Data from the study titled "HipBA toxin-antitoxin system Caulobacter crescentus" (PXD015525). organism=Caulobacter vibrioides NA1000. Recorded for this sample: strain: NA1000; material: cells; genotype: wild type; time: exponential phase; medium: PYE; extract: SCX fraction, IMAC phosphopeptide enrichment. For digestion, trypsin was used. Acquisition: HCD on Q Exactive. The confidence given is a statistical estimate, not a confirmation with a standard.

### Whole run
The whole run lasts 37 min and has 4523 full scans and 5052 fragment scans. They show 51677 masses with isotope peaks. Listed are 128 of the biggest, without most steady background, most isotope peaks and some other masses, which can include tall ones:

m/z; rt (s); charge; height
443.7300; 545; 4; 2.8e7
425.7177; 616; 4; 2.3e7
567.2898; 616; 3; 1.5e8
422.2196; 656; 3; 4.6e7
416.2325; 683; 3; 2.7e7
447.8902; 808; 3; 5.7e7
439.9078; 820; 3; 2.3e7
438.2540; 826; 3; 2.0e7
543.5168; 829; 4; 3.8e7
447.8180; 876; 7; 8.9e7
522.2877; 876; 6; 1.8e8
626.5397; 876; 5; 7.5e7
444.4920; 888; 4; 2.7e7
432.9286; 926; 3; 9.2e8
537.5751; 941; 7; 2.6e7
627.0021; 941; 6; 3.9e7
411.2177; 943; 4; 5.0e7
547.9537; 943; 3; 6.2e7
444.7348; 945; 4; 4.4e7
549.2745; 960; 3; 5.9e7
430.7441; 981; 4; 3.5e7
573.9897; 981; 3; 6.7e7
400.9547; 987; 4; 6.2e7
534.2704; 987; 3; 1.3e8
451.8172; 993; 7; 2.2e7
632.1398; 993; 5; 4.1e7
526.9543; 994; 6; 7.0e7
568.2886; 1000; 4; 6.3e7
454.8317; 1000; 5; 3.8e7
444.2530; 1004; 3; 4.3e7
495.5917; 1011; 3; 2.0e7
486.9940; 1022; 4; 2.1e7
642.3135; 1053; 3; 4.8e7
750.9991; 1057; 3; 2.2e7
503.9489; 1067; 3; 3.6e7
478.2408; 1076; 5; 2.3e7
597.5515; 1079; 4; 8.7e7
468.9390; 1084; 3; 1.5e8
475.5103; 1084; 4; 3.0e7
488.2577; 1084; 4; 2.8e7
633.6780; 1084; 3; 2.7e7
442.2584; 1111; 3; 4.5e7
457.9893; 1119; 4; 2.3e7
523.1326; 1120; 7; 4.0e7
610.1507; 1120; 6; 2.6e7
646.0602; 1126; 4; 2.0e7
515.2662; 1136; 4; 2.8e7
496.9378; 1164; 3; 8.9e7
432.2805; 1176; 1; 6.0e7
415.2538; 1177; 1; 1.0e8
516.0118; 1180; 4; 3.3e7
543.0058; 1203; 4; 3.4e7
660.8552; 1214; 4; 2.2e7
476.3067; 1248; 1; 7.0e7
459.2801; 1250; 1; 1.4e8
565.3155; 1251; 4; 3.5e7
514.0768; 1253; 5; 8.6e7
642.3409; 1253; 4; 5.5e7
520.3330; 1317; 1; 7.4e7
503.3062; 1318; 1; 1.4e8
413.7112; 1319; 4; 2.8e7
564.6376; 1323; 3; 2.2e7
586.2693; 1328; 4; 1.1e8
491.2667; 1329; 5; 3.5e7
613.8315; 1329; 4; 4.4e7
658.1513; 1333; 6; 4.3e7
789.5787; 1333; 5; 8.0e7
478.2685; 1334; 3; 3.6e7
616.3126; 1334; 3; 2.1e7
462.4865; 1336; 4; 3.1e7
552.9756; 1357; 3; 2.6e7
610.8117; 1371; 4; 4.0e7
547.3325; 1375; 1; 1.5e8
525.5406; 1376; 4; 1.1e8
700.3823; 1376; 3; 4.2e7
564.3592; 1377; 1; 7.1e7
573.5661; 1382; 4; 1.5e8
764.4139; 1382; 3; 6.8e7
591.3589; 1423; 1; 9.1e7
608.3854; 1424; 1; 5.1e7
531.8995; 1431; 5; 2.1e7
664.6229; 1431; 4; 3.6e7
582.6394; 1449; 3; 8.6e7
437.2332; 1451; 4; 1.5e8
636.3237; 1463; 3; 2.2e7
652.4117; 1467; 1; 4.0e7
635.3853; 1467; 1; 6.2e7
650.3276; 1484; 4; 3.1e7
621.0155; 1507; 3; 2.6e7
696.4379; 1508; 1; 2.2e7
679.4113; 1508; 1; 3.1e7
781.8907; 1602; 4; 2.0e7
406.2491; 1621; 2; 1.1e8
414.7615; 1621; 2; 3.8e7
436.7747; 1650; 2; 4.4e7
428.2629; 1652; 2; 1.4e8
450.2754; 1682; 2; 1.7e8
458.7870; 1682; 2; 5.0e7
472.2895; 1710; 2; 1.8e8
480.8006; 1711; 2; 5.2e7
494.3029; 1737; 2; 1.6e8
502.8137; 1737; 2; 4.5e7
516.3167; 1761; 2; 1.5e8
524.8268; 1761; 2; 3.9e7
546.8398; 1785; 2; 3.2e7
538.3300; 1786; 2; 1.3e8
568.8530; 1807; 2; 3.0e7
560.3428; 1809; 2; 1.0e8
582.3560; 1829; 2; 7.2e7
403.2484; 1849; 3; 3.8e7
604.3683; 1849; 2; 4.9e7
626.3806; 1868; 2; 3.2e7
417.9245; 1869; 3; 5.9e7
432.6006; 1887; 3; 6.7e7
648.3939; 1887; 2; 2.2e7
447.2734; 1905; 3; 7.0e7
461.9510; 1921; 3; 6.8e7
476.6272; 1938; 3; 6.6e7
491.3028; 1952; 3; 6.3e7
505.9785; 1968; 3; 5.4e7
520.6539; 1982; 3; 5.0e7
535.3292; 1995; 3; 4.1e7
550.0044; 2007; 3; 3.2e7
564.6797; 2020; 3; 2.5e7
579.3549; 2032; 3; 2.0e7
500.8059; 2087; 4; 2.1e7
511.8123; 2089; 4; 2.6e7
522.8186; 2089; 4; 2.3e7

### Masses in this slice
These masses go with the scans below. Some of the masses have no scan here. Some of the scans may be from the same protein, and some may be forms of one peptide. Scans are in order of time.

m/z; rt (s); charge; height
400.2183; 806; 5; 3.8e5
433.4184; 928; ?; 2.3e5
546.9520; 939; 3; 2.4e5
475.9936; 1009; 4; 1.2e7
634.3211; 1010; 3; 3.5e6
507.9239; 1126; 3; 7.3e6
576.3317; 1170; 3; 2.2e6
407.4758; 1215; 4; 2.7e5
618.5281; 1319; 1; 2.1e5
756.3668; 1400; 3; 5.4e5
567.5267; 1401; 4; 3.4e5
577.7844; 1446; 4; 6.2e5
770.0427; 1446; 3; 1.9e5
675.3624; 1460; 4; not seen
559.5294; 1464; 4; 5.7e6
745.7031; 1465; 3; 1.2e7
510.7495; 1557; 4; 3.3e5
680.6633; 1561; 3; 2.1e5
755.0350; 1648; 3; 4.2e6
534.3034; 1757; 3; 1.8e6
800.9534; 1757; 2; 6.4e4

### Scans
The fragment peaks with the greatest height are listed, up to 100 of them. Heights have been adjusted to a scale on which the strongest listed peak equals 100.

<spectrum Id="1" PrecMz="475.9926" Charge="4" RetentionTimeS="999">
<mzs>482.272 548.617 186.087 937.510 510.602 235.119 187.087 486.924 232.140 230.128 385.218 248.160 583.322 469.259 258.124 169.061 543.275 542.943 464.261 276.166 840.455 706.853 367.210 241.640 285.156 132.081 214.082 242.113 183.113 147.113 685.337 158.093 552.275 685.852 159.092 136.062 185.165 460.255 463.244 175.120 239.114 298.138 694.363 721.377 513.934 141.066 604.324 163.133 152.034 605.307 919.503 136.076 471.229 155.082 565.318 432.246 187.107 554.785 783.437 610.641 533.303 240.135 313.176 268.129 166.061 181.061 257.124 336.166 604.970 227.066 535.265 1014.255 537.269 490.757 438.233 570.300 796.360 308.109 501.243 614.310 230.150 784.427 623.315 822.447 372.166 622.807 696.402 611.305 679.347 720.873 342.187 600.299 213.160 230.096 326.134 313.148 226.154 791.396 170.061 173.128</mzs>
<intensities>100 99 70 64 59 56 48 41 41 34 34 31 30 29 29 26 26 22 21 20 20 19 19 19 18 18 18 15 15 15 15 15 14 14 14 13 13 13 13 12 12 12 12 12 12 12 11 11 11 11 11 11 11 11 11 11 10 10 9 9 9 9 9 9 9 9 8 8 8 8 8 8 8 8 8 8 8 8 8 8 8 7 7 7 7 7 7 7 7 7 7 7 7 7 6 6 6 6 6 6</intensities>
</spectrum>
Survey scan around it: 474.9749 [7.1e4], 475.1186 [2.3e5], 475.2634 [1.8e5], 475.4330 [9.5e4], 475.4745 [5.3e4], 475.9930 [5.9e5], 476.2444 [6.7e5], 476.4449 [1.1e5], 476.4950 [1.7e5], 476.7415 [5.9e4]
Matches:
1. AWNAAYVQPSRRPGDGR 99%
Protein: Glycine--tRNA ligase alpha subunit (glyQ, B8H516)
Ion assignments: 136.08 immonium Y, 158.09 y(1)-NH3, 159.09 immonium W, 175.12 y(1), 230.13 a(2), 232.14 y(2), 257.12 int(NAA), 258.12 b(2), 313.15 int(QPS), 372.17 b(3), 463.24 y(12)^3+, 486.92 y(13)^3+, 490.76 y(9)-NH3^2+, 501.24 y(5), 510.60 y(14)^3+, 548.62 y(15)^3+, 554.79 y(10)-NH3^2+, 604.32 y(11)-NH3^2+, 610.64 y(16)^3+, 622.81 b(11)^2+, 685.85 y(12)-NH3^2+, 694.36 y(12)^2+, 720.87 y(13)-H2O^2+, 721.38 y(13)-H2O^2+ isotope

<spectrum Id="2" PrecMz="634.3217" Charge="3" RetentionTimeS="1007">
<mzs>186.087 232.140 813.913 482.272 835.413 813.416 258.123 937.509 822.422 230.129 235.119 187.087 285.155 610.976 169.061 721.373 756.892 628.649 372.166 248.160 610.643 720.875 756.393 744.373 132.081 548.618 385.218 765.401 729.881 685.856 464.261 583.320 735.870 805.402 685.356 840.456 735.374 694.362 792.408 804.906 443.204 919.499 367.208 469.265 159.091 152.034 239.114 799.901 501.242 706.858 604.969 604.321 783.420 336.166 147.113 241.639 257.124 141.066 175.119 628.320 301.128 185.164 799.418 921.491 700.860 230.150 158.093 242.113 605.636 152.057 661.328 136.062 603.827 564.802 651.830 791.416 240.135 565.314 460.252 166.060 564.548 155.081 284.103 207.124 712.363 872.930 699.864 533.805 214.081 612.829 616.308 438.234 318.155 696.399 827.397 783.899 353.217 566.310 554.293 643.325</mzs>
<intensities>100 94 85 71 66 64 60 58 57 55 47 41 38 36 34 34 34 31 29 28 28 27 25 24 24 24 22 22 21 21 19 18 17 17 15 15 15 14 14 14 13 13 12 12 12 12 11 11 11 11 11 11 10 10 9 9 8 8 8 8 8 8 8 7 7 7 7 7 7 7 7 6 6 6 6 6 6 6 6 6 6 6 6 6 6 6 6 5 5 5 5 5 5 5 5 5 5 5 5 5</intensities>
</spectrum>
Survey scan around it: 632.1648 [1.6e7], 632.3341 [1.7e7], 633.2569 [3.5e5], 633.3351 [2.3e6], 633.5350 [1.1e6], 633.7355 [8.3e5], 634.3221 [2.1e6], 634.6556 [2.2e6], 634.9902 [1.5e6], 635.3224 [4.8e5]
The same neutral mass as scan 1, in a different charge state and at about the same time. The peaks in common include scan 1's b(2), b(3), y(1), y(2), y(5), y(12)^2+, y(15)^3+ and y(16)^3+.
Matches:
1. AWNAAYVQPSRRPGDGR 99%
Protein: Glycine--tRNA ligase alpha subunit (glyQ, B8H516)
Ion assignments: 155.08 int(PG), 158.09 y(1)-NH3, 159.09 immonium W, 175.12 y(1), 186.09 int(NA), 230.13 a(2), 232.14 y(2), 257.12 int(NAA), 258.12 b(2), 301.13 int(WN), 372.17 b(3), 443.20 b(4), 501.24 y(5), 548.62 y(15)^3+, 554.29 y(10)-H2O^2+, 603.83 y(11)-H2O^2+, 604.32 y(11)-NH3^2+, 610.64 y(16)^3+, 610.98 y(16)^3+ isotope, 612.83 y(11)^2+, 628.32 parent-H2O^3+, 628.65 parent-NH3^3+, 685.36 y(12)-H2O^2+, 685.86 y(12)-NH3^2+, 694.36 y(12)^2+, 700.86 b(12)^2+, 720.88 y(13)-H2O^2+, 721.37 y(13)-NH3^2+, 729.88 y(13)^2+, 756.39 y(14)-H2O^2+, 756.89 y(14)-NH3^2+, 765.40 y(14)^2+, 813.42 y(15)-H2O^2+, 813.91 y(15)-NH3^2+, 822.42 y(15)^2+, 835.41 b(15)^2+

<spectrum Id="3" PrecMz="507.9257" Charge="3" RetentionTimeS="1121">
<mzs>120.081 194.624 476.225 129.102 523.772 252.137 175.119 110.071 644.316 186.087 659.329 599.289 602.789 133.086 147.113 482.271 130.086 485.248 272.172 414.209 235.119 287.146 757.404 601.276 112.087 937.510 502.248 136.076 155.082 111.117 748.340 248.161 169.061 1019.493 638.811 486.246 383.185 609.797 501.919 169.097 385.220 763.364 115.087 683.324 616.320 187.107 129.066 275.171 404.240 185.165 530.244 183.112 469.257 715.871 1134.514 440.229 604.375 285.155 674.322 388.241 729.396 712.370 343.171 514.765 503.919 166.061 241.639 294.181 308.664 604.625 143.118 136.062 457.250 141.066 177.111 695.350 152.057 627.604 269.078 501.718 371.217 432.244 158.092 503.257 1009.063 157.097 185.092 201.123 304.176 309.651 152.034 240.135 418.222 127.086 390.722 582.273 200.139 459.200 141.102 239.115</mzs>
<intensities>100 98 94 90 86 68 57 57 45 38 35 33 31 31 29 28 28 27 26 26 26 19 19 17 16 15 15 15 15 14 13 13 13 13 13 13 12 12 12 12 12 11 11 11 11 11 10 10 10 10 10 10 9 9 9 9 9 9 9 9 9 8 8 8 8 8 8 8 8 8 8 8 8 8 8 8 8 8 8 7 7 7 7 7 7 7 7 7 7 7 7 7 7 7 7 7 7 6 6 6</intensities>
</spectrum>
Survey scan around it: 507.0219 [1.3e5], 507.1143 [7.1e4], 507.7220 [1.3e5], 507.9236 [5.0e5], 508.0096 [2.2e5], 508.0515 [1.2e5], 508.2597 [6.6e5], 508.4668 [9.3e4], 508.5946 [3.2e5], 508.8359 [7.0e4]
Matches:
1. FRGDPALFDDGRR 99%
Protein: Cobyric acid synthase (cobQ, A0A0H3C8A6)
Ion assignments: 112.09 immonium R-NH3, 120.08 immonium F, 141.10 int(PA-CO), 158.09 y(1)-NH3, 169.10 int(PA), 175.12 y(1), 194.62 y(3)^2+, 252.14 y(4)^2+, 304.18 b(2), 309.65 y(5)^2+, 371.22 y(3)-NH3, 383.19 y(6)^2+, 388.24 y(3), 459.20 b(4)-NH3, 476.23 b(4), 486.25 y(4)-NH3, 501.92 parent-H2O^3+, 502.25 parent-NH3^3+, 514.77 y(9)-H2O^2+, 523.77 y(9)^2+, 609.80 y(11)^2+, 616.32 a(6), 644.32 b(6), 674.32 b(12)^2+, 748.34 y(6)-NH3, 757.40 b(7), 1019.49 b(9), 1134.51 b(10)

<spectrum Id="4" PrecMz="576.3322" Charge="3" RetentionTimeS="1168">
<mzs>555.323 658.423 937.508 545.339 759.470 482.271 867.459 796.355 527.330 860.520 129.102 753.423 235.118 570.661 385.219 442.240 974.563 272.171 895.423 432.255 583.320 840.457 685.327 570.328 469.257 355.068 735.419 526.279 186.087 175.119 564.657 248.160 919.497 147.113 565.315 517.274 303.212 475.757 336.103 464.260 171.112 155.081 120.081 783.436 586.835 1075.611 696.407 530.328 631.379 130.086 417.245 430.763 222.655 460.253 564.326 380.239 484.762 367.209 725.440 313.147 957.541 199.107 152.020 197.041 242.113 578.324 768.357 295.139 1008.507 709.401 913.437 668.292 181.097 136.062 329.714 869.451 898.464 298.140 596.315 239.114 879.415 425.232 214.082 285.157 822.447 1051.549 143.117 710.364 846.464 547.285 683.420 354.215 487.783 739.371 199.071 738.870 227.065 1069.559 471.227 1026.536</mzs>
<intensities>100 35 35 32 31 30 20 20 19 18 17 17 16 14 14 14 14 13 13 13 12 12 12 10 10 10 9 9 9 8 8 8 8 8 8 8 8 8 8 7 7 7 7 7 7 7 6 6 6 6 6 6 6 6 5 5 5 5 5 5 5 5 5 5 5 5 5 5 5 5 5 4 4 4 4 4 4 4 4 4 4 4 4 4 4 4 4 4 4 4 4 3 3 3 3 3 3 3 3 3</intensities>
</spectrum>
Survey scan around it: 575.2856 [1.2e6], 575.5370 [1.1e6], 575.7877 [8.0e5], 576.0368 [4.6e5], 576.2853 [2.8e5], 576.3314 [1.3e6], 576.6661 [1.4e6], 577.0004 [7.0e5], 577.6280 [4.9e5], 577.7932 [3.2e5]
Matches:
1. RVEGLPTNTTLLERK 99%
Protein: NAD-specific glutamate dehydrogenase GdhZ (gdhZ, A0A0H3C571)
Ion assignments: 120.08 b(2)-NH3^2+, 129.10 y(1)-H2O, 130.09 y(1)-NH3, 143.12 int(GL-CO), 147.11 y(1), 171.11 int(GL), 181.10 int(PT-H2O), 199.11 int(PT), 295.14 int(PTN-H2O), 303.21 y(2), 313.15 int(PTN), 329.71 y(5)^2+, 367.21 b(3)-H2O, 380.24 y(6)^2+, 385.22 b(3), 425.23 b(8)-H2O^2+, 430.76 y(7)^2+, 432.26 y(3), 442.24 b(4), 475.76 b(9)-H2O^2+, 484.76 b(9)^2+, 487.78 y(8)^2+, 526.28 b(10)-H2O^2+, 527.33 y(4)-H2O, 545.34 y(4), 555.32 b(5), 570.33 parent-H2O^3+, 570.66 parent-NH3^3+, 578.32 y(10)-NH3^2+, 586.84 y(10)^2+, 658.42 y(5), 735.42 b(7)-H2O, 753.42 b(7), 759.47 y(6), 860.52 y(7), 867.46 b(8), 957.54 y(8)-NH3, 974.56 y(8), 1051.55 b(10)-H2O, 1069.56 b(10), 1075.61 y(9)

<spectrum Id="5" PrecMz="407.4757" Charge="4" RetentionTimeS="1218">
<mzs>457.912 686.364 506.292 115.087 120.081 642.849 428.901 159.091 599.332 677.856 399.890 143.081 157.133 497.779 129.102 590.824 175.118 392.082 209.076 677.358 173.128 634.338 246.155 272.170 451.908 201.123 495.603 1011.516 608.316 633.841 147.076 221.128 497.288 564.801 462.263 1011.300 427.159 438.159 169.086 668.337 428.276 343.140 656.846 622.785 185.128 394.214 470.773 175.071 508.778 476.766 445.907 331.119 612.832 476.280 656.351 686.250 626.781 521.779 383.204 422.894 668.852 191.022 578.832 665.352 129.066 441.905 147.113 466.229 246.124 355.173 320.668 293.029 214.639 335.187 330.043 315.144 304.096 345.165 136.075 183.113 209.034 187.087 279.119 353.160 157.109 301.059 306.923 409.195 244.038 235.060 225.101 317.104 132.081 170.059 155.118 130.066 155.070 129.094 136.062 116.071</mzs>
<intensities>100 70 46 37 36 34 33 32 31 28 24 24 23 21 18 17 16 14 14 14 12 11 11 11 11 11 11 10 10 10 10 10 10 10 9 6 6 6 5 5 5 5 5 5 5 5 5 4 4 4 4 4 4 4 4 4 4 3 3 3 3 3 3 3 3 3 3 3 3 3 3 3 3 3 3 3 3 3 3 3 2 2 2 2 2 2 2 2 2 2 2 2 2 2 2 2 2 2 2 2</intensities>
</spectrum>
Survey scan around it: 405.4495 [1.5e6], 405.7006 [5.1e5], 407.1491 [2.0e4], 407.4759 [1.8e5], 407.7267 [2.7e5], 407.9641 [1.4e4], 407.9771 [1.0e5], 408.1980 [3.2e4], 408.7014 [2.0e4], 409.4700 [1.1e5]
Matches:
1. AAISSWAALRGDRPR 99%
Protein: NAD-specific glutamate dehydrogenase GdhZ (gdhZ, A0A0H3C571)
Ion assignments: 115.09 a(2), 143.08 b(2), 147.08 int(SS-CO), 157.11 y(1)-H2O, 157.13 int(AI-CO), 159.09 immonium W, 173.13 int(IS-CO), 175.07 int(SS), 175.12 y(1), 183.11 int(IS-H2O), 185.13 int(AI), 201.12 int(IS), 214.64 y(3)^2+, 272.17 y(2), 399.89 y(10)^3+, 428.28 y(3), 428.90 y(11)^3+, 457.91 y(12)^3+, 462.26 y(8)-NH3^2+, 470.77 y(8)^2+, 495.60 y(13)^3+, 497.29 y(9)-H2O^2+, 497.78 y(9)-NH3^2+, 506.29 y(9)^2+, 590.82 y(10)-NH3^2+, 599.33 y(10)^2+, 633.84 y(11)-H2O^2+, 634.34 y(11)-NH3^2+, 642.85 y(11)^2+, 677.36 y(12)-H2O^2+, 677.86 y(12)-NH3^2+, 686.36 y(12)^2+

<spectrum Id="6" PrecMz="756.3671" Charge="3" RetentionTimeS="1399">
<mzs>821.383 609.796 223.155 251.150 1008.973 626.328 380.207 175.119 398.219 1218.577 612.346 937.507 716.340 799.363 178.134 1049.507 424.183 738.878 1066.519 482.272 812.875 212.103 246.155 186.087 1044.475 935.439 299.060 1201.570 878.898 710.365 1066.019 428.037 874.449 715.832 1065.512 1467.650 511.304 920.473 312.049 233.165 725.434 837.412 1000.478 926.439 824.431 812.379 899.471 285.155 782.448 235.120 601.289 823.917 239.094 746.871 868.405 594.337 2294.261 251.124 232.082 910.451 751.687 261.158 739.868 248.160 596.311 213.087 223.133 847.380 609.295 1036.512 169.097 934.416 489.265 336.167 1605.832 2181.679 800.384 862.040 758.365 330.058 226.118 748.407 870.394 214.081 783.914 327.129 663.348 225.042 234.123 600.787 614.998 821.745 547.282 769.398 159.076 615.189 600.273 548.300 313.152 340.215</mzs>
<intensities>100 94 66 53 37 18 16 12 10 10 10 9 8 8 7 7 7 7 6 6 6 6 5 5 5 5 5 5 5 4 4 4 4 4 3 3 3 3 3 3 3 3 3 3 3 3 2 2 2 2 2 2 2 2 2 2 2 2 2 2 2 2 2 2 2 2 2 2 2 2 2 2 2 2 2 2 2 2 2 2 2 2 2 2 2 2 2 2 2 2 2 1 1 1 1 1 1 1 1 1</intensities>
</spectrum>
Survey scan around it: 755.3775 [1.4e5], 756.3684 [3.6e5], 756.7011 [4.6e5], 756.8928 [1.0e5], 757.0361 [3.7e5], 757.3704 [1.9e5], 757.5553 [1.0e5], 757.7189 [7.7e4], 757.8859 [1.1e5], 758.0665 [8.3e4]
Matches:
1. HIFLDPNPDPAVSW[+31.9898]AERDR 80%
Protein: NAD-specific glutamate dehydrogenase GdhZ (gdhZ, A0A0H3C571), if the peptide is right
Ion assignments: 169.10 int(PA), 175.12 y(1), 212.10 int(PN), 213.09 int(DP), 223.16 a(2), 233.17 int(IF-CO), 251.15 b(2), 261.16 int(IF), 327.13 int(DPN), 380.21 b(3)-H2O, 398.22 b(3), 424.18 y(6)-NH3^2+, 511.30 b(4), 600.79 b(11)-NH3^2+, 601.29 y(10)-NH3^2+, 609.30 b(11)^2+, 609.80 y(10)^2+, 626.33 b(5), 715.83 y(12)^2+, 812.38 y(14)-H2O^2+, 812.88 y(14)-NH3^2+, 821.38 y(14)^2+, 870.39 y(15)-NH3^2+, 878.90 y(15)^2+, 926.44 y(16)-H2O^2+, 935.44 y(16)^2+, 1008.97 y(17)^2+, 1049.51 b(9), 1065.51 y(18)^2+, 1066.02 y(18)^2+ isotope, 1066.52 y(18)^2+ 2nd isotope, 1201.57 y(10)-NH3, 1218.58 y(10)

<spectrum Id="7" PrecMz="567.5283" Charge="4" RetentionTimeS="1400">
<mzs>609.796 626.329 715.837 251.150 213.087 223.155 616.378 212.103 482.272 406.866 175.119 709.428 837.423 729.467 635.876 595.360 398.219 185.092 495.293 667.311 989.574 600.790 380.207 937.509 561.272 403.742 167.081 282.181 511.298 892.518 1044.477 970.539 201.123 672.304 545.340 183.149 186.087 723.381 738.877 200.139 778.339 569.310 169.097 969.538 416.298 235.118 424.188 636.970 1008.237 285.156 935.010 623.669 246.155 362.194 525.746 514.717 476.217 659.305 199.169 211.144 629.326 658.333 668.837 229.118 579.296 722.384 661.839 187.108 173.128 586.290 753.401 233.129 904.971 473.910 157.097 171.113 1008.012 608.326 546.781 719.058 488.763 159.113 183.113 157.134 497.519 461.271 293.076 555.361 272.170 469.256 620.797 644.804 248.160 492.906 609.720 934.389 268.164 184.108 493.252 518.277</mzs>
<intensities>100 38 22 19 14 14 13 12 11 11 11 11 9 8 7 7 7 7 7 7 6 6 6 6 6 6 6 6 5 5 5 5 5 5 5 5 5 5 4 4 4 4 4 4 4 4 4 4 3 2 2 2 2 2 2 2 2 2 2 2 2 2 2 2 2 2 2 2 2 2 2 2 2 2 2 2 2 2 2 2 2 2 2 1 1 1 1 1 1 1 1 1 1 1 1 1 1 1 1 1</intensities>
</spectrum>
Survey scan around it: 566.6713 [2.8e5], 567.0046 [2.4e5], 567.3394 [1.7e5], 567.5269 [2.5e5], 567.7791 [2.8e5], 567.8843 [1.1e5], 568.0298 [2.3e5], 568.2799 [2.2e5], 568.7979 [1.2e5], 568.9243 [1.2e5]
Matches:
1. HIFLDPNPDPAVSW[+31.9898]AERDR 80%
Protein: NAD-specific glutamate dehydrogenase GdhZ (gdhZ, A0A0H3C571), if the peptide is right
Ion assignments: 159.11 int(VS-CO), 169.10 int(PA), 171.11 int(AV), 175.12 y(1), 184.11 int(PN-CO), 185.09 int(DP-CO), 187.11 int(VS), 201.12 int(LD-CO), 212.10 int(PN), 213.09 int(DP), 223.16 a(2), 229.12 int(LD), 251.15 b(2), 268.16 int(PAV), 362.19 b(6)^2+, 380.21 b(3)-H2O, 398.22 b(3), 406.87 y(10)^3+, 424.19 y(6)-NH3^2+, 476.22 y(7)^2+, 511.30 b(4), 525.75 y(8)^2+, 561.27 y(9)^2+, 600.79 b(11)-NH3^2+, 609.80 y(10)^2+, 626.33 b(5), 667.31 y(11)^2+, 715.84 y(12)^2+, 723.38 b(6), 837.42 b(7)

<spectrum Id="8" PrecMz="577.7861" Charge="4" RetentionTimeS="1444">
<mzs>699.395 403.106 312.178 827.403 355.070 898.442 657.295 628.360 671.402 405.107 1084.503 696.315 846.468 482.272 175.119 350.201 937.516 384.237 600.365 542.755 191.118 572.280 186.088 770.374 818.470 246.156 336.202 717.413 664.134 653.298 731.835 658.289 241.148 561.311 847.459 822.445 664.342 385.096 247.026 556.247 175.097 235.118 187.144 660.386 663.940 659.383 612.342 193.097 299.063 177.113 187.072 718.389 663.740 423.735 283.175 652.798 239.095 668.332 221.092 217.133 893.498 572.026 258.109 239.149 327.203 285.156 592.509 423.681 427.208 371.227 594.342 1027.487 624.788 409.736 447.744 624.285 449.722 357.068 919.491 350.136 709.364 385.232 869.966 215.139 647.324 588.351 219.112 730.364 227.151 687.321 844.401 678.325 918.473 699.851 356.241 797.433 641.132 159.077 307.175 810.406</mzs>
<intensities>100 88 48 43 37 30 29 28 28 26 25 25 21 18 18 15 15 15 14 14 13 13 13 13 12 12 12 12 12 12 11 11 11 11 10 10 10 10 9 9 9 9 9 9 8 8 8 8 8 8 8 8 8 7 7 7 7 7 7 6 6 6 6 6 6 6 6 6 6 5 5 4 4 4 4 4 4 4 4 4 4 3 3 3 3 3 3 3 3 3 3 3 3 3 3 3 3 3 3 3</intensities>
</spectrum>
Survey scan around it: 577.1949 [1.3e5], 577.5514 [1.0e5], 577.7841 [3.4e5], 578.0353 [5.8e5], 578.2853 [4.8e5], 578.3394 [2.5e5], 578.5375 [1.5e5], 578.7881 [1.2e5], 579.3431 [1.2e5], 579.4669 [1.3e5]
Matches:
1. ARGVPFAFASGYGEAGLTEDHR 99%
Protein: Single domain receiver protein MrrA (mrrA, A0A0H3CCE3)
Ion assignments: 159.08 int(AS), 175.12 y(1), 186.09 y(4)^3+, 187.07 int(GE), 187.14 int(LT-CO), 191.12 int(FA-CO), 193.10 int(GY-CO), 215.14 int(LT), 219.11 int(FA), 221.09 int(GY), 241.15 b(5)^2+, 258.11 int(GEA), 312.18 y(2), 350.14 int(YGE), 350.20 b(7)^2+, 356.24 a(4), 384.24 b(4), 423.74 b(8)^2+, 427.21 y(3), 449.72 y(8)^2+, 542.76 y(10)^2+, 556.25 y(4), 600.37 a(6), 624.29 y(11)^2+, 624.79 y(11)^2+ isotope, 628.36 b(6), 652.80 y(12)^2+, 657.30 y(5), 671.40 a(7), 696.32 y(13)^2+, 699.40 b(7), 731.84 y(14)^2+, 770.37 y(6), 818.47 a(8), 827.40 y(7), 846.47 b(8), 898.44 y(8), 1027.49 y(9), 1084.50 y(10)

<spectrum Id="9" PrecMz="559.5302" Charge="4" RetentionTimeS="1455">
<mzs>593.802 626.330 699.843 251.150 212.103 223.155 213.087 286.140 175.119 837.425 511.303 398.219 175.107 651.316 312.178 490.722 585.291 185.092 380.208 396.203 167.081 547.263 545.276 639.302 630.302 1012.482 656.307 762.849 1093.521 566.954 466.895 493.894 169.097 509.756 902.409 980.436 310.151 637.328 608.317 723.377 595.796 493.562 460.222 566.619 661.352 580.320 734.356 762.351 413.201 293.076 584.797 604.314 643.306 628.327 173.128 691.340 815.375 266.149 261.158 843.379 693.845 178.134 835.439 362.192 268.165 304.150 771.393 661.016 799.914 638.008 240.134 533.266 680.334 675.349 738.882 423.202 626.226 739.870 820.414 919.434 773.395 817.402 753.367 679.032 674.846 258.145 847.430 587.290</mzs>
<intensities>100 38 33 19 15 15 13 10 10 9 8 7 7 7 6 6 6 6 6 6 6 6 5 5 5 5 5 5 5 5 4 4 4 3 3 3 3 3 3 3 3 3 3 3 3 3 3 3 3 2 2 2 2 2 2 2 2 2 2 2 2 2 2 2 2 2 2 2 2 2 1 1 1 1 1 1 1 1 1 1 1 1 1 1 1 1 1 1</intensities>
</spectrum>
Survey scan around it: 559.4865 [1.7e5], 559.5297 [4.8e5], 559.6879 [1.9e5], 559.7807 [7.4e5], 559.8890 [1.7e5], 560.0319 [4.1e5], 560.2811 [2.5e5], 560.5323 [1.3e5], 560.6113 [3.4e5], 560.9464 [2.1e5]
Matches:
1. HIFLDPNPDPAVSWAERDR 99%
Protein: NAD-specific glutamate dehydrogenase GdhZ (gdhZ, A0A0H3C571)
Ion assignments: 169.10 int(PA), 175.12 y(1), 185.09 int(DP-CO), 212.10 int(PN), 213.09 int(DP), 223.16 a(2), 240.13 int(AVS-H2O), 251.15 b(2), 258.15 int(AVS), 261.16 int(IF), 268.17 int(PAV), 362.19 b(6)^2+, 380.21 b(3)-H2O, 396.20 y(10)^3+, 398.22 b(3), 460.22 y(7)^2+, 466.90 y(12)^3+, 509.76 y(8)^2+, 511.30 b(4), 545.28 y(9)^2+, 584.80 y(10)-H2O^2+, 585.29 y(10)-NH3^2+, 593.80 y(10)^2+, 608.32 b(5)-H2O, 626.33 b(5), 651.32 y(11)^2+, 693.85 b(13)-NH3^2+, 699.84 y(12)^2+, 723.38 b(6), 815.38 y(6)-NH3, 837.43 b(7), 902.41 y(7)-NH3, 919.43 y(7)

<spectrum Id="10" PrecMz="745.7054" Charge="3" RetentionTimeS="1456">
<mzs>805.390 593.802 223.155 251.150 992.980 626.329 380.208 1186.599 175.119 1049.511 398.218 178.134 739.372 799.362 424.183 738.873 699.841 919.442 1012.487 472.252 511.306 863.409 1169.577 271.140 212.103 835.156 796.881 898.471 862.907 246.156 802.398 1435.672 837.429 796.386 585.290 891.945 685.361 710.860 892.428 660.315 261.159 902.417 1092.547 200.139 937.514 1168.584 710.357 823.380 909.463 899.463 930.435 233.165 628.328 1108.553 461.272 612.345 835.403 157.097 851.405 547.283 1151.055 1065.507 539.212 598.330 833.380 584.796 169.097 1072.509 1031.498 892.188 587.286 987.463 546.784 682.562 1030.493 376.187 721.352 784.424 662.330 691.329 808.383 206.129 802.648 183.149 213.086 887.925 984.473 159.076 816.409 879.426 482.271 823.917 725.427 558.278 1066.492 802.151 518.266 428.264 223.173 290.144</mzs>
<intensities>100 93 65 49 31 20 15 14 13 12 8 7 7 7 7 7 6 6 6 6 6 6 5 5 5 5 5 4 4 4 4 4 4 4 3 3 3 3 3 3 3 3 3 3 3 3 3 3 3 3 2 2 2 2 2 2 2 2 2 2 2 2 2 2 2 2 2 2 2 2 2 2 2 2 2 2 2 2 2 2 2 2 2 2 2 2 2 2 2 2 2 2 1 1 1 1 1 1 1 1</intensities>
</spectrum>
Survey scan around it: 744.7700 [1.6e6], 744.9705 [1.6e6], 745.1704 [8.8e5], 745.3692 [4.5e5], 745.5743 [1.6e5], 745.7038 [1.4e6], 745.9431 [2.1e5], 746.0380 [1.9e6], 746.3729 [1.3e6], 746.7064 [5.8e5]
Same neutral mass as scan 9, in a different charge state and at about the same time. Recurring here: scan 9's b(3), b(4), b(5), b(7), y(1), y(7), y(10)^2+ and y(12)^2+.
Matches:
1. HIFLDPNPDPAVSWAERDR 99%
Protein: NAD-specific glutamate dehydrogenase GdhZ (gdhZ, A0A0H3C571)
Ion assignments: 169.10 int(PA), 175.12 y(1), 212.10 int(PN), 213.09 int(DP), 223.16 a(2), 233.17 int(IF-CO), 251.15 b(2), 261.16 int(IF), 290.14 y(2), 376.19 int(FLD), 380.21 b(3)-H2O, 398.22 b(3), 424.18 int(DPNP), 511.31 b(4), 584.80 y(10)-H2O^2+, 585.29 y(10)-NH3^2+, 593.80 y(10)^2+, 598.33 a(5), 626.33 b(5), 691.33 y(12)-NH3^2+, 699.84 y(12)^2+, 796.39 y(14)-H2O^2+, 796.88 y(14)-NH3^2+, 805.39 y(14)^2+, 837.43 b(7), 862.91 y(15)^2+, 863.41 y(15)^2+ isotope, 902.42 y(7)-NH3, 919.44 y(7), 984.47 y(17)-NH3^2+, 992.98 y(17)^2+, 1031.50 b(9)-H2O, 1049.51 b(9), 1072.51 y(9)-NH3, 1168.58 y(10)-H2O, 1169.58 y(10)-NH3, 1186.60 y(10)

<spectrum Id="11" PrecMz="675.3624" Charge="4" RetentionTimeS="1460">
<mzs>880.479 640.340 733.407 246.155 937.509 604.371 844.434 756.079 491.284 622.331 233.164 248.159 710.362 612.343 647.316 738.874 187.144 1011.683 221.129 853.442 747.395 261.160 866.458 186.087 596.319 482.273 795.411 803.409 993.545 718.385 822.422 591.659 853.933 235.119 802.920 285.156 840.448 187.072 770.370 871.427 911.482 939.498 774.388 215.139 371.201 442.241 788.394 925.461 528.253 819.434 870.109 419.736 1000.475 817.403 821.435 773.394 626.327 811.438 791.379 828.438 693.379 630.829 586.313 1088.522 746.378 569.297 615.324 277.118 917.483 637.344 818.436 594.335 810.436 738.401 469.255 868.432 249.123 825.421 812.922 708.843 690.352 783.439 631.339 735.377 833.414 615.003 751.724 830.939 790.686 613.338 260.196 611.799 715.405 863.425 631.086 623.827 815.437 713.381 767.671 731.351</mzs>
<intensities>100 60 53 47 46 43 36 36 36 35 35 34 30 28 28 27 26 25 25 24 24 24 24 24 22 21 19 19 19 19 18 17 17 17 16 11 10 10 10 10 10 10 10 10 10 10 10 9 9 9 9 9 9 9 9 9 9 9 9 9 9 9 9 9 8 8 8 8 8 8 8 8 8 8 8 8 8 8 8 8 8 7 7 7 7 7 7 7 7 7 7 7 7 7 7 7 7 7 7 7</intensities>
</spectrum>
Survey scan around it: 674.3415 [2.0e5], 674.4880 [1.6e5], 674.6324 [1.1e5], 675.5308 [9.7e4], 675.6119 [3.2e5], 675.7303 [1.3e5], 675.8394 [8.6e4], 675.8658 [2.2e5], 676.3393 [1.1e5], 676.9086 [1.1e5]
Matches:
1. VIAHGLM[+15.9949]GAGGKPVDGQTLFEIGSVTK 99%
Protein: Beta-lactamase family protein (CCNA_03603, A0A0H3CDJ1)
Ion assignments: 186.09 int(GAG), 248.16 y(2), 491.28 y(5), 569.30 b(18)^3+, 604.37 y(6), 631.34 y(12)-H2O^2+, 640.34 y(12)^2+, 710.36 b(15)^2+, 715.41 y(7)-H2O, 733.41 y(7), 738.40 b(7), 738.87 b(16)^2+, 747.40 y(14)^2+, 795.41 b(8), 802.92 b(17)^2+, 844.43 b(18)-H2O^2+, 853.44 b(18)^2+, 866.46 b(9), 880.48 y(8), 993.55 y(9)

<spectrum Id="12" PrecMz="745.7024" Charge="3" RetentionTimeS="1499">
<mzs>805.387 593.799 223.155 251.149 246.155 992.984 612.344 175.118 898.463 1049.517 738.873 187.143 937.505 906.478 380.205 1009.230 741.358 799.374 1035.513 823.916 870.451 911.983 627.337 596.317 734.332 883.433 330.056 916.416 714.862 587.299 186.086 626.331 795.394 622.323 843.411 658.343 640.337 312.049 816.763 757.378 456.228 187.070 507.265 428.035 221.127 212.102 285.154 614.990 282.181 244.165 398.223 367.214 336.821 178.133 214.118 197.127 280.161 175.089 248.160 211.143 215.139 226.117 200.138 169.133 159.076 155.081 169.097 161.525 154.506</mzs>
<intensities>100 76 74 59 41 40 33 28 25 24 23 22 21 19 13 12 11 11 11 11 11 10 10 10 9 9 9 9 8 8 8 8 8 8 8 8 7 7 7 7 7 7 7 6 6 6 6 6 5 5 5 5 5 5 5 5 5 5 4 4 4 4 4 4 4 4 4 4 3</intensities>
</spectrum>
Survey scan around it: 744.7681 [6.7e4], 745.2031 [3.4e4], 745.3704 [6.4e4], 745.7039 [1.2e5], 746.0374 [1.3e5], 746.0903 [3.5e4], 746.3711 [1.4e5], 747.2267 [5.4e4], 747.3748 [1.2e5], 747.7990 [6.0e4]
The same neutral mass as scan 9, in a different charge state. Recurring here: scan 9's b(2), b(3), b(5), y(1) and y(10)^2+.
Matches:
1. HIFLDPNPDPAVSWAERDR 90%
Protein: NAD-specific glutamate dehydrogenase GdhZ (gdhZ, A0A0H3C571)
Ion assignments: 169.10 int(PA), 175.12 y(1), 212.10 int(PN), 223.16 a(2), 251.15 b(2), 380.21 b(3)-H2O, 398.22 b(3), 593.80 y(10)^2+, 626.33 b(5), 795.39 b(14)^2+, 805.39 y(14)^2+, 992.98 y(17)^2+, 1049.52 b(9)

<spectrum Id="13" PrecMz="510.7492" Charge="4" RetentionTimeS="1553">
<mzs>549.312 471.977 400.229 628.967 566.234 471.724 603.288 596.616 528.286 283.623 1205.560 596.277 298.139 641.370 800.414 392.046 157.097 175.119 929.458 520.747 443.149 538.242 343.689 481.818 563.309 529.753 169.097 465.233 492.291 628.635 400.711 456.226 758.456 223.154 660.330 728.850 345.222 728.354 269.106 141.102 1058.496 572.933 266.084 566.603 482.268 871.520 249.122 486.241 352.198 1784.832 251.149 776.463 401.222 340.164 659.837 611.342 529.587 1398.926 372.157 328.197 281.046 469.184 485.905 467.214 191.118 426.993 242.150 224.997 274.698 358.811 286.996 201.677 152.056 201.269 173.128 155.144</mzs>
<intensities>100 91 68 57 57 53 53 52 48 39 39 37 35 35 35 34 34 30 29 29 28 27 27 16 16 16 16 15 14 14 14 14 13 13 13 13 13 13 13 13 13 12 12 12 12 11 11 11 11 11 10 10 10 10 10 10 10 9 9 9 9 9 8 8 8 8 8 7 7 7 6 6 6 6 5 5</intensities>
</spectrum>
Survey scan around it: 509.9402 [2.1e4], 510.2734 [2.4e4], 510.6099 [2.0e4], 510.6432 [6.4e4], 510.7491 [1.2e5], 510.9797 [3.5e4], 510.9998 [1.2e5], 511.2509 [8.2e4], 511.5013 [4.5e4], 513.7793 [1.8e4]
Matches:
1. GVPAEMHIFEEGGHGFGLR 99%
Protein: Endo-1,4-beta-xylanase (CCNA_02398, A0A0H3CBZ5)
Ion assignments: 157.10 b(2), 175.12 y(1), 298.14 int(PAE), 328.20 y(3)-NH3, 343.69 y(6)^2+, 345.22 y(3), 400.71 y(8)^2+, 456.23 y(9)-H2O^2+, 465.23 y(9)^2+, 469.18 int(AEMH), 471.72 y(17)^4+, 471.98 y(17)^4+ isotope, 485.91 y(13)^3+, 486.24 y(13)^3+ isotope, 492.29 y(4), 520.75 y(10)-H2O^2+, 529.59 y(14)^3+, 529.75 y(10)^2+, 549.31 y(5), 566.23 int(PAEMH), 596.28 y(16)^3+, 596.62 y(16)^3+ isotope, 603.29 y(11)^2+, 628.64 y(17)^3+, 659.84 y(12)^2+, 728.35 y(13)^2+, 728.85 y(13)^2+ isotope, 800.41 y(8), 929.46 y(9), 1058.50 y(10), 1205.56 y(11)

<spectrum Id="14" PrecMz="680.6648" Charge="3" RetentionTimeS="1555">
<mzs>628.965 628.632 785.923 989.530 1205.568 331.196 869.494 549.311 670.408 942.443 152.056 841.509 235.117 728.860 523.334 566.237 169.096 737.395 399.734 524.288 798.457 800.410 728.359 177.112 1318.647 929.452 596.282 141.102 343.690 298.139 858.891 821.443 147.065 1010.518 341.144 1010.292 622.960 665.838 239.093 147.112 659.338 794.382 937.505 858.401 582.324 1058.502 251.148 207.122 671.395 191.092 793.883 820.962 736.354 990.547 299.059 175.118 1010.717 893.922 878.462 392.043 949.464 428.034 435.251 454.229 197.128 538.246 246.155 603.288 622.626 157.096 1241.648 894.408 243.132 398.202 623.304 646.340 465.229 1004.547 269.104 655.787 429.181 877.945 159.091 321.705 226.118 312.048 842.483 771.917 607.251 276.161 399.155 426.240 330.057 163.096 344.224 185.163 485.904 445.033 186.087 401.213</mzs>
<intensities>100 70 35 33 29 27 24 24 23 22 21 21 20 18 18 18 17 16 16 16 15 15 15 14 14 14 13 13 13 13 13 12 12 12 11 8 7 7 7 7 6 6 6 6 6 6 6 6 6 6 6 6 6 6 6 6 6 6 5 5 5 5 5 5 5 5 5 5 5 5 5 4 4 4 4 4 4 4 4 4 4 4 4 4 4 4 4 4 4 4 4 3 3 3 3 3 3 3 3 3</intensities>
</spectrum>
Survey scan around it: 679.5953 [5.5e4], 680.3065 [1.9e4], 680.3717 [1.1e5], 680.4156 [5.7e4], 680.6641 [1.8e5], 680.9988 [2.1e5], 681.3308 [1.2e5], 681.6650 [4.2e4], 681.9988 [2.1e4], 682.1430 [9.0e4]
The same neutral mass as scan 13, in a different charge state and at about the same time. The peaks in common include scan 13's y(9), y(9)^2+, y(10), y(11), y(11)^2+, y(13)^2+, y(16)^3+ and y(17)^3+.
Matches:
1. GVPAEMHIFEEGGHGFGLR 99%
Protein: Endo-1,4-beta-xylanase (CCNA_02398, A0A0H3CBZ5)
Ion assignments: 157.10 b(2), 175.12 y(1), 343.69 y(6)^2+, 454.23 b(5), 465.23 y(9)^2+, 549.31 y(5), 596.28 y(16)^3+, 603.29 y(11)^2+, 628.63 y(17)^3+, 628.97 y(17)^3+ isotope, 728.36 y(13)^2+, 728.86 y(13)^2+ isotope, 793.88 y(14)^2+, 794.38 y(14)^2+ isotope, 800.41 y(8), 858.40 y(15)^2+, 893.92 y(16)^2+, 929.45 y(9), 942.44 y(17)^2+, 1058.50 y(10), 1205.57 y(11), 1318.65 y(12)

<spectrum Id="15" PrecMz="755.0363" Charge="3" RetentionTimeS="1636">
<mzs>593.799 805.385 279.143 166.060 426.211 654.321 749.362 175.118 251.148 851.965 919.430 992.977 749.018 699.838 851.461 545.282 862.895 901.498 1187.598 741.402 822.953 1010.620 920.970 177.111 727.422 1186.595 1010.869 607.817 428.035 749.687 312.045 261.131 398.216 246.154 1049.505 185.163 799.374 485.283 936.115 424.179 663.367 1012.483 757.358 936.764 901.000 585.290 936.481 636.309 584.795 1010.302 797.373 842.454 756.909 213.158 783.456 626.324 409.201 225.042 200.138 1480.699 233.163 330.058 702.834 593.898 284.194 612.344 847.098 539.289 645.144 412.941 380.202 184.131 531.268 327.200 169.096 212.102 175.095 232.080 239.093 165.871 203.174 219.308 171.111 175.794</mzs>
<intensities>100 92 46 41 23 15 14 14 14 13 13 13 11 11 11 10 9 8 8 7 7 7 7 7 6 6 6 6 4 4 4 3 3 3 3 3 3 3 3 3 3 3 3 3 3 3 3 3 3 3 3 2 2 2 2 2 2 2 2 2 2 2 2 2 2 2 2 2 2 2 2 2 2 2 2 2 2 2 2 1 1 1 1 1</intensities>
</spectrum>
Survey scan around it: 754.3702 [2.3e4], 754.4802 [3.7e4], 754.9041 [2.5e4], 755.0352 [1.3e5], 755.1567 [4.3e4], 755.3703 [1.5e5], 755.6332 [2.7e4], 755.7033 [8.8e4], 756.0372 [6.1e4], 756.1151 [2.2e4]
Relative to scan 10, this peptide measures about 27.99 Da heavier. Recurring here: that scan's y(1), y(7), y(10), y(10)^2+, y(12)^2+, y(14)^2+, y(15)^2+ and y(17)^2+. Moved by the same mass: that scan's b(2) to 279.14, b(3) to 426.21, b(4) to 539.29, b(5) to 654.32.
Matches:
1. [+27.9949]-HIFLDPNPDPAVSWAERDR 85%
Protein: NAD-specific glutamate dehydrogenase GdhZ (gdhZ, A0A0H3C571)
Ion assignments: 166.06 b(1), 169.10 int(PA), 171.11 int(AV), 175.12 y(1), 212.10 int(PN), 251.15 a(2), 261.13 b(2)-H2O, 279.14 b(2), 398.22 a(3), 424.18 int(DPNP), 426.21 b(3), 539.29 b(4), 584.80 y(10)-H2O^2+, 585.29 y(10)-NH3^2+, 593.80 y(10)^2+, 626.32 a(5), 636.31 b(5)-H2O, 654.32 b(5), 699.84 y(12)^2+, 749.36 parent-NH3^3+, 805.39 y(14)^2+, 862.90 y(15)^2+, 919.43 y(7), 992.98 y(17)^2+, 1186.60 y(10), 1187.60 y(10) isotope

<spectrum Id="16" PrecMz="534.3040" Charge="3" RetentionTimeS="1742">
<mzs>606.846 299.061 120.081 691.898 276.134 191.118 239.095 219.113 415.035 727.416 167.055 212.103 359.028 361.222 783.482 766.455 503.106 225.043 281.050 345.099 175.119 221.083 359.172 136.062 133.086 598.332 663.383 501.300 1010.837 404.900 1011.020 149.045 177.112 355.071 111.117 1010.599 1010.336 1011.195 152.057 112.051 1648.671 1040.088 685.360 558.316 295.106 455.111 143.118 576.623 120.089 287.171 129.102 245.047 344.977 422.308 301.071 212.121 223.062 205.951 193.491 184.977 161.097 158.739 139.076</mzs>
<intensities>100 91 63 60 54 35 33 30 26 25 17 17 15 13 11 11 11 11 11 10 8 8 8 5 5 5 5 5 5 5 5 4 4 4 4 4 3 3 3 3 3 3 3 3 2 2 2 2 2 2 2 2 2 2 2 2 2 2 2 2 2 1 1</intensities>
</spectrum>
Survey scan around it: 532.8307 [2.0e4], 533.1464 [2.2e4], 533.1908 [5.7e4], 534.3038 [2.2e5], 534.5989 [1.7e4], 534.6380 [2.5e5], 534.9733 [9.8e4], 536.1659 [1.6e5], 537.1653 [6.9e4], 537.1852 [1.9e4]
Matches:
1. FAGLPNFAPEILRR 99%
Protein: Peptide chain release factor 3 (prfC, A0A0H3C769)
Ion assignments: 120.08 immonium F, 175.12 y(1), 191.12 a(2), 212.10 int(PN), 219.11 b(2), 276.13 b(3), 359.17 int(PNF), 501.30 y(8)^2+, 558.32 y(9)^2+, 598.33 y(10)-NH3^2+, 606.85 y(10)^2+, 663.38 y(11)^2+, 691.90 y(12)^2+, 727.42 y(13)^2+, 766.46 y(6)-NH3, 783.48 y(6)

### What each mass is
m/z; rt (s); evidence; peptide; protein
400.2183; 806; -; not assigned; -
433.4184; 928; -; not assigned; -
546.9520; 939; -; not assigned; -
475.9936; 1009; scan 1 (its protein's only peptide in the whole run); AWNAAYVQPSRRPGDGR; glyQ (rests on one peptide)
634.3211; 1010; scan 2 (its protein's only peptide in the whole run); AWNAAYVQPSRRPGDGR; glyQ (rests on one peptide)
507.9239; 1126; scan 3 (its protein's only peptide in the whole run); FRGDPALFDDGRR; cobQ (rests on one peptide)
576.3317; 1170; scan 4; RVEGLPTNTTLLERK; gdhZ
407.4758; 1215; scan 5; AAISSWAALRGDRPR; gdhZ
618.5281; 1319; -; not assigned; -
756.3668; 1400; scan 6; HIFLDPNPDPAVSW[+31.9898]AERDR (uncertain); gdhZ, if the peptide is right
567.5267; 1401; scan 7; HIFLDPNPDPAVSW[+31.9898]AERDR (uncertain); gdhZ, if the peptide is right
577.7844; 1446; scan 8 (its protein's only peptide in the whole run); ARGVPFAFASGYGEAGLTEDHR; mrrA (rests on one peptide)
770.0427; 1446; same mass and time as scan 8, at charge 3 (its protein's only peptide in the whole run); ARGVPFAFASGYGEAGLTEDHR; mrrA (rests on one peptide)
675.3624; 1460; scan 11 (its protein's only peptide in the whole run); VIAHGLM[+15.9949]GAGGKPVDGQTLFEIGSVTK; Beta-lactamase family protein (A0A0H3CDJ1) (rests on one peptide)
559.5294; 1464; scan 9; HIFLDPNPDPAVSWAERDR; gdhZ
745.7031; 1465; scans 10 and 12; HIFLDPNPDPAVSWAERDR; gdhZ
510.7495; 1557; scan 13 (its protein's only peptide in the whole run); GVPAEMHIFEEGGHGFGLR; Endo-1,4-beta-xylanase (A0A0H3CBZ5) (rests on one peptide)
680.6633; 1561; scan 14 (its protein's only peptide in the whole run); GVPAEMHIFEEGGHGFGLR; Endo-1,4-beta-xylanase (A0A0H3CBZ5) (rests on one peptide)
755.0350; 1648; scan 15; [+27.9949]-HIFLDPNPDPAVSWAERDR; gdhZ
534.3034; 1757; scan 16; FAGLPNFAPEILRR; prfC
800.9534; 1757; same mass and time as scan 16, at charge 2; FAGLPNFAPEILRR; prfC

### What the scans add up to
- Scans 4, 5, 9, 10, 12 and 15: 3 peptides of NAD-specific glutamate dehydrogenase GdhZ (gdhZ, A0A0H3C571). These scans cover residues 1001-1019, 1240-1254 and 1558-1572 of its 1607 residues. Scans 6 and 7 may belong here too.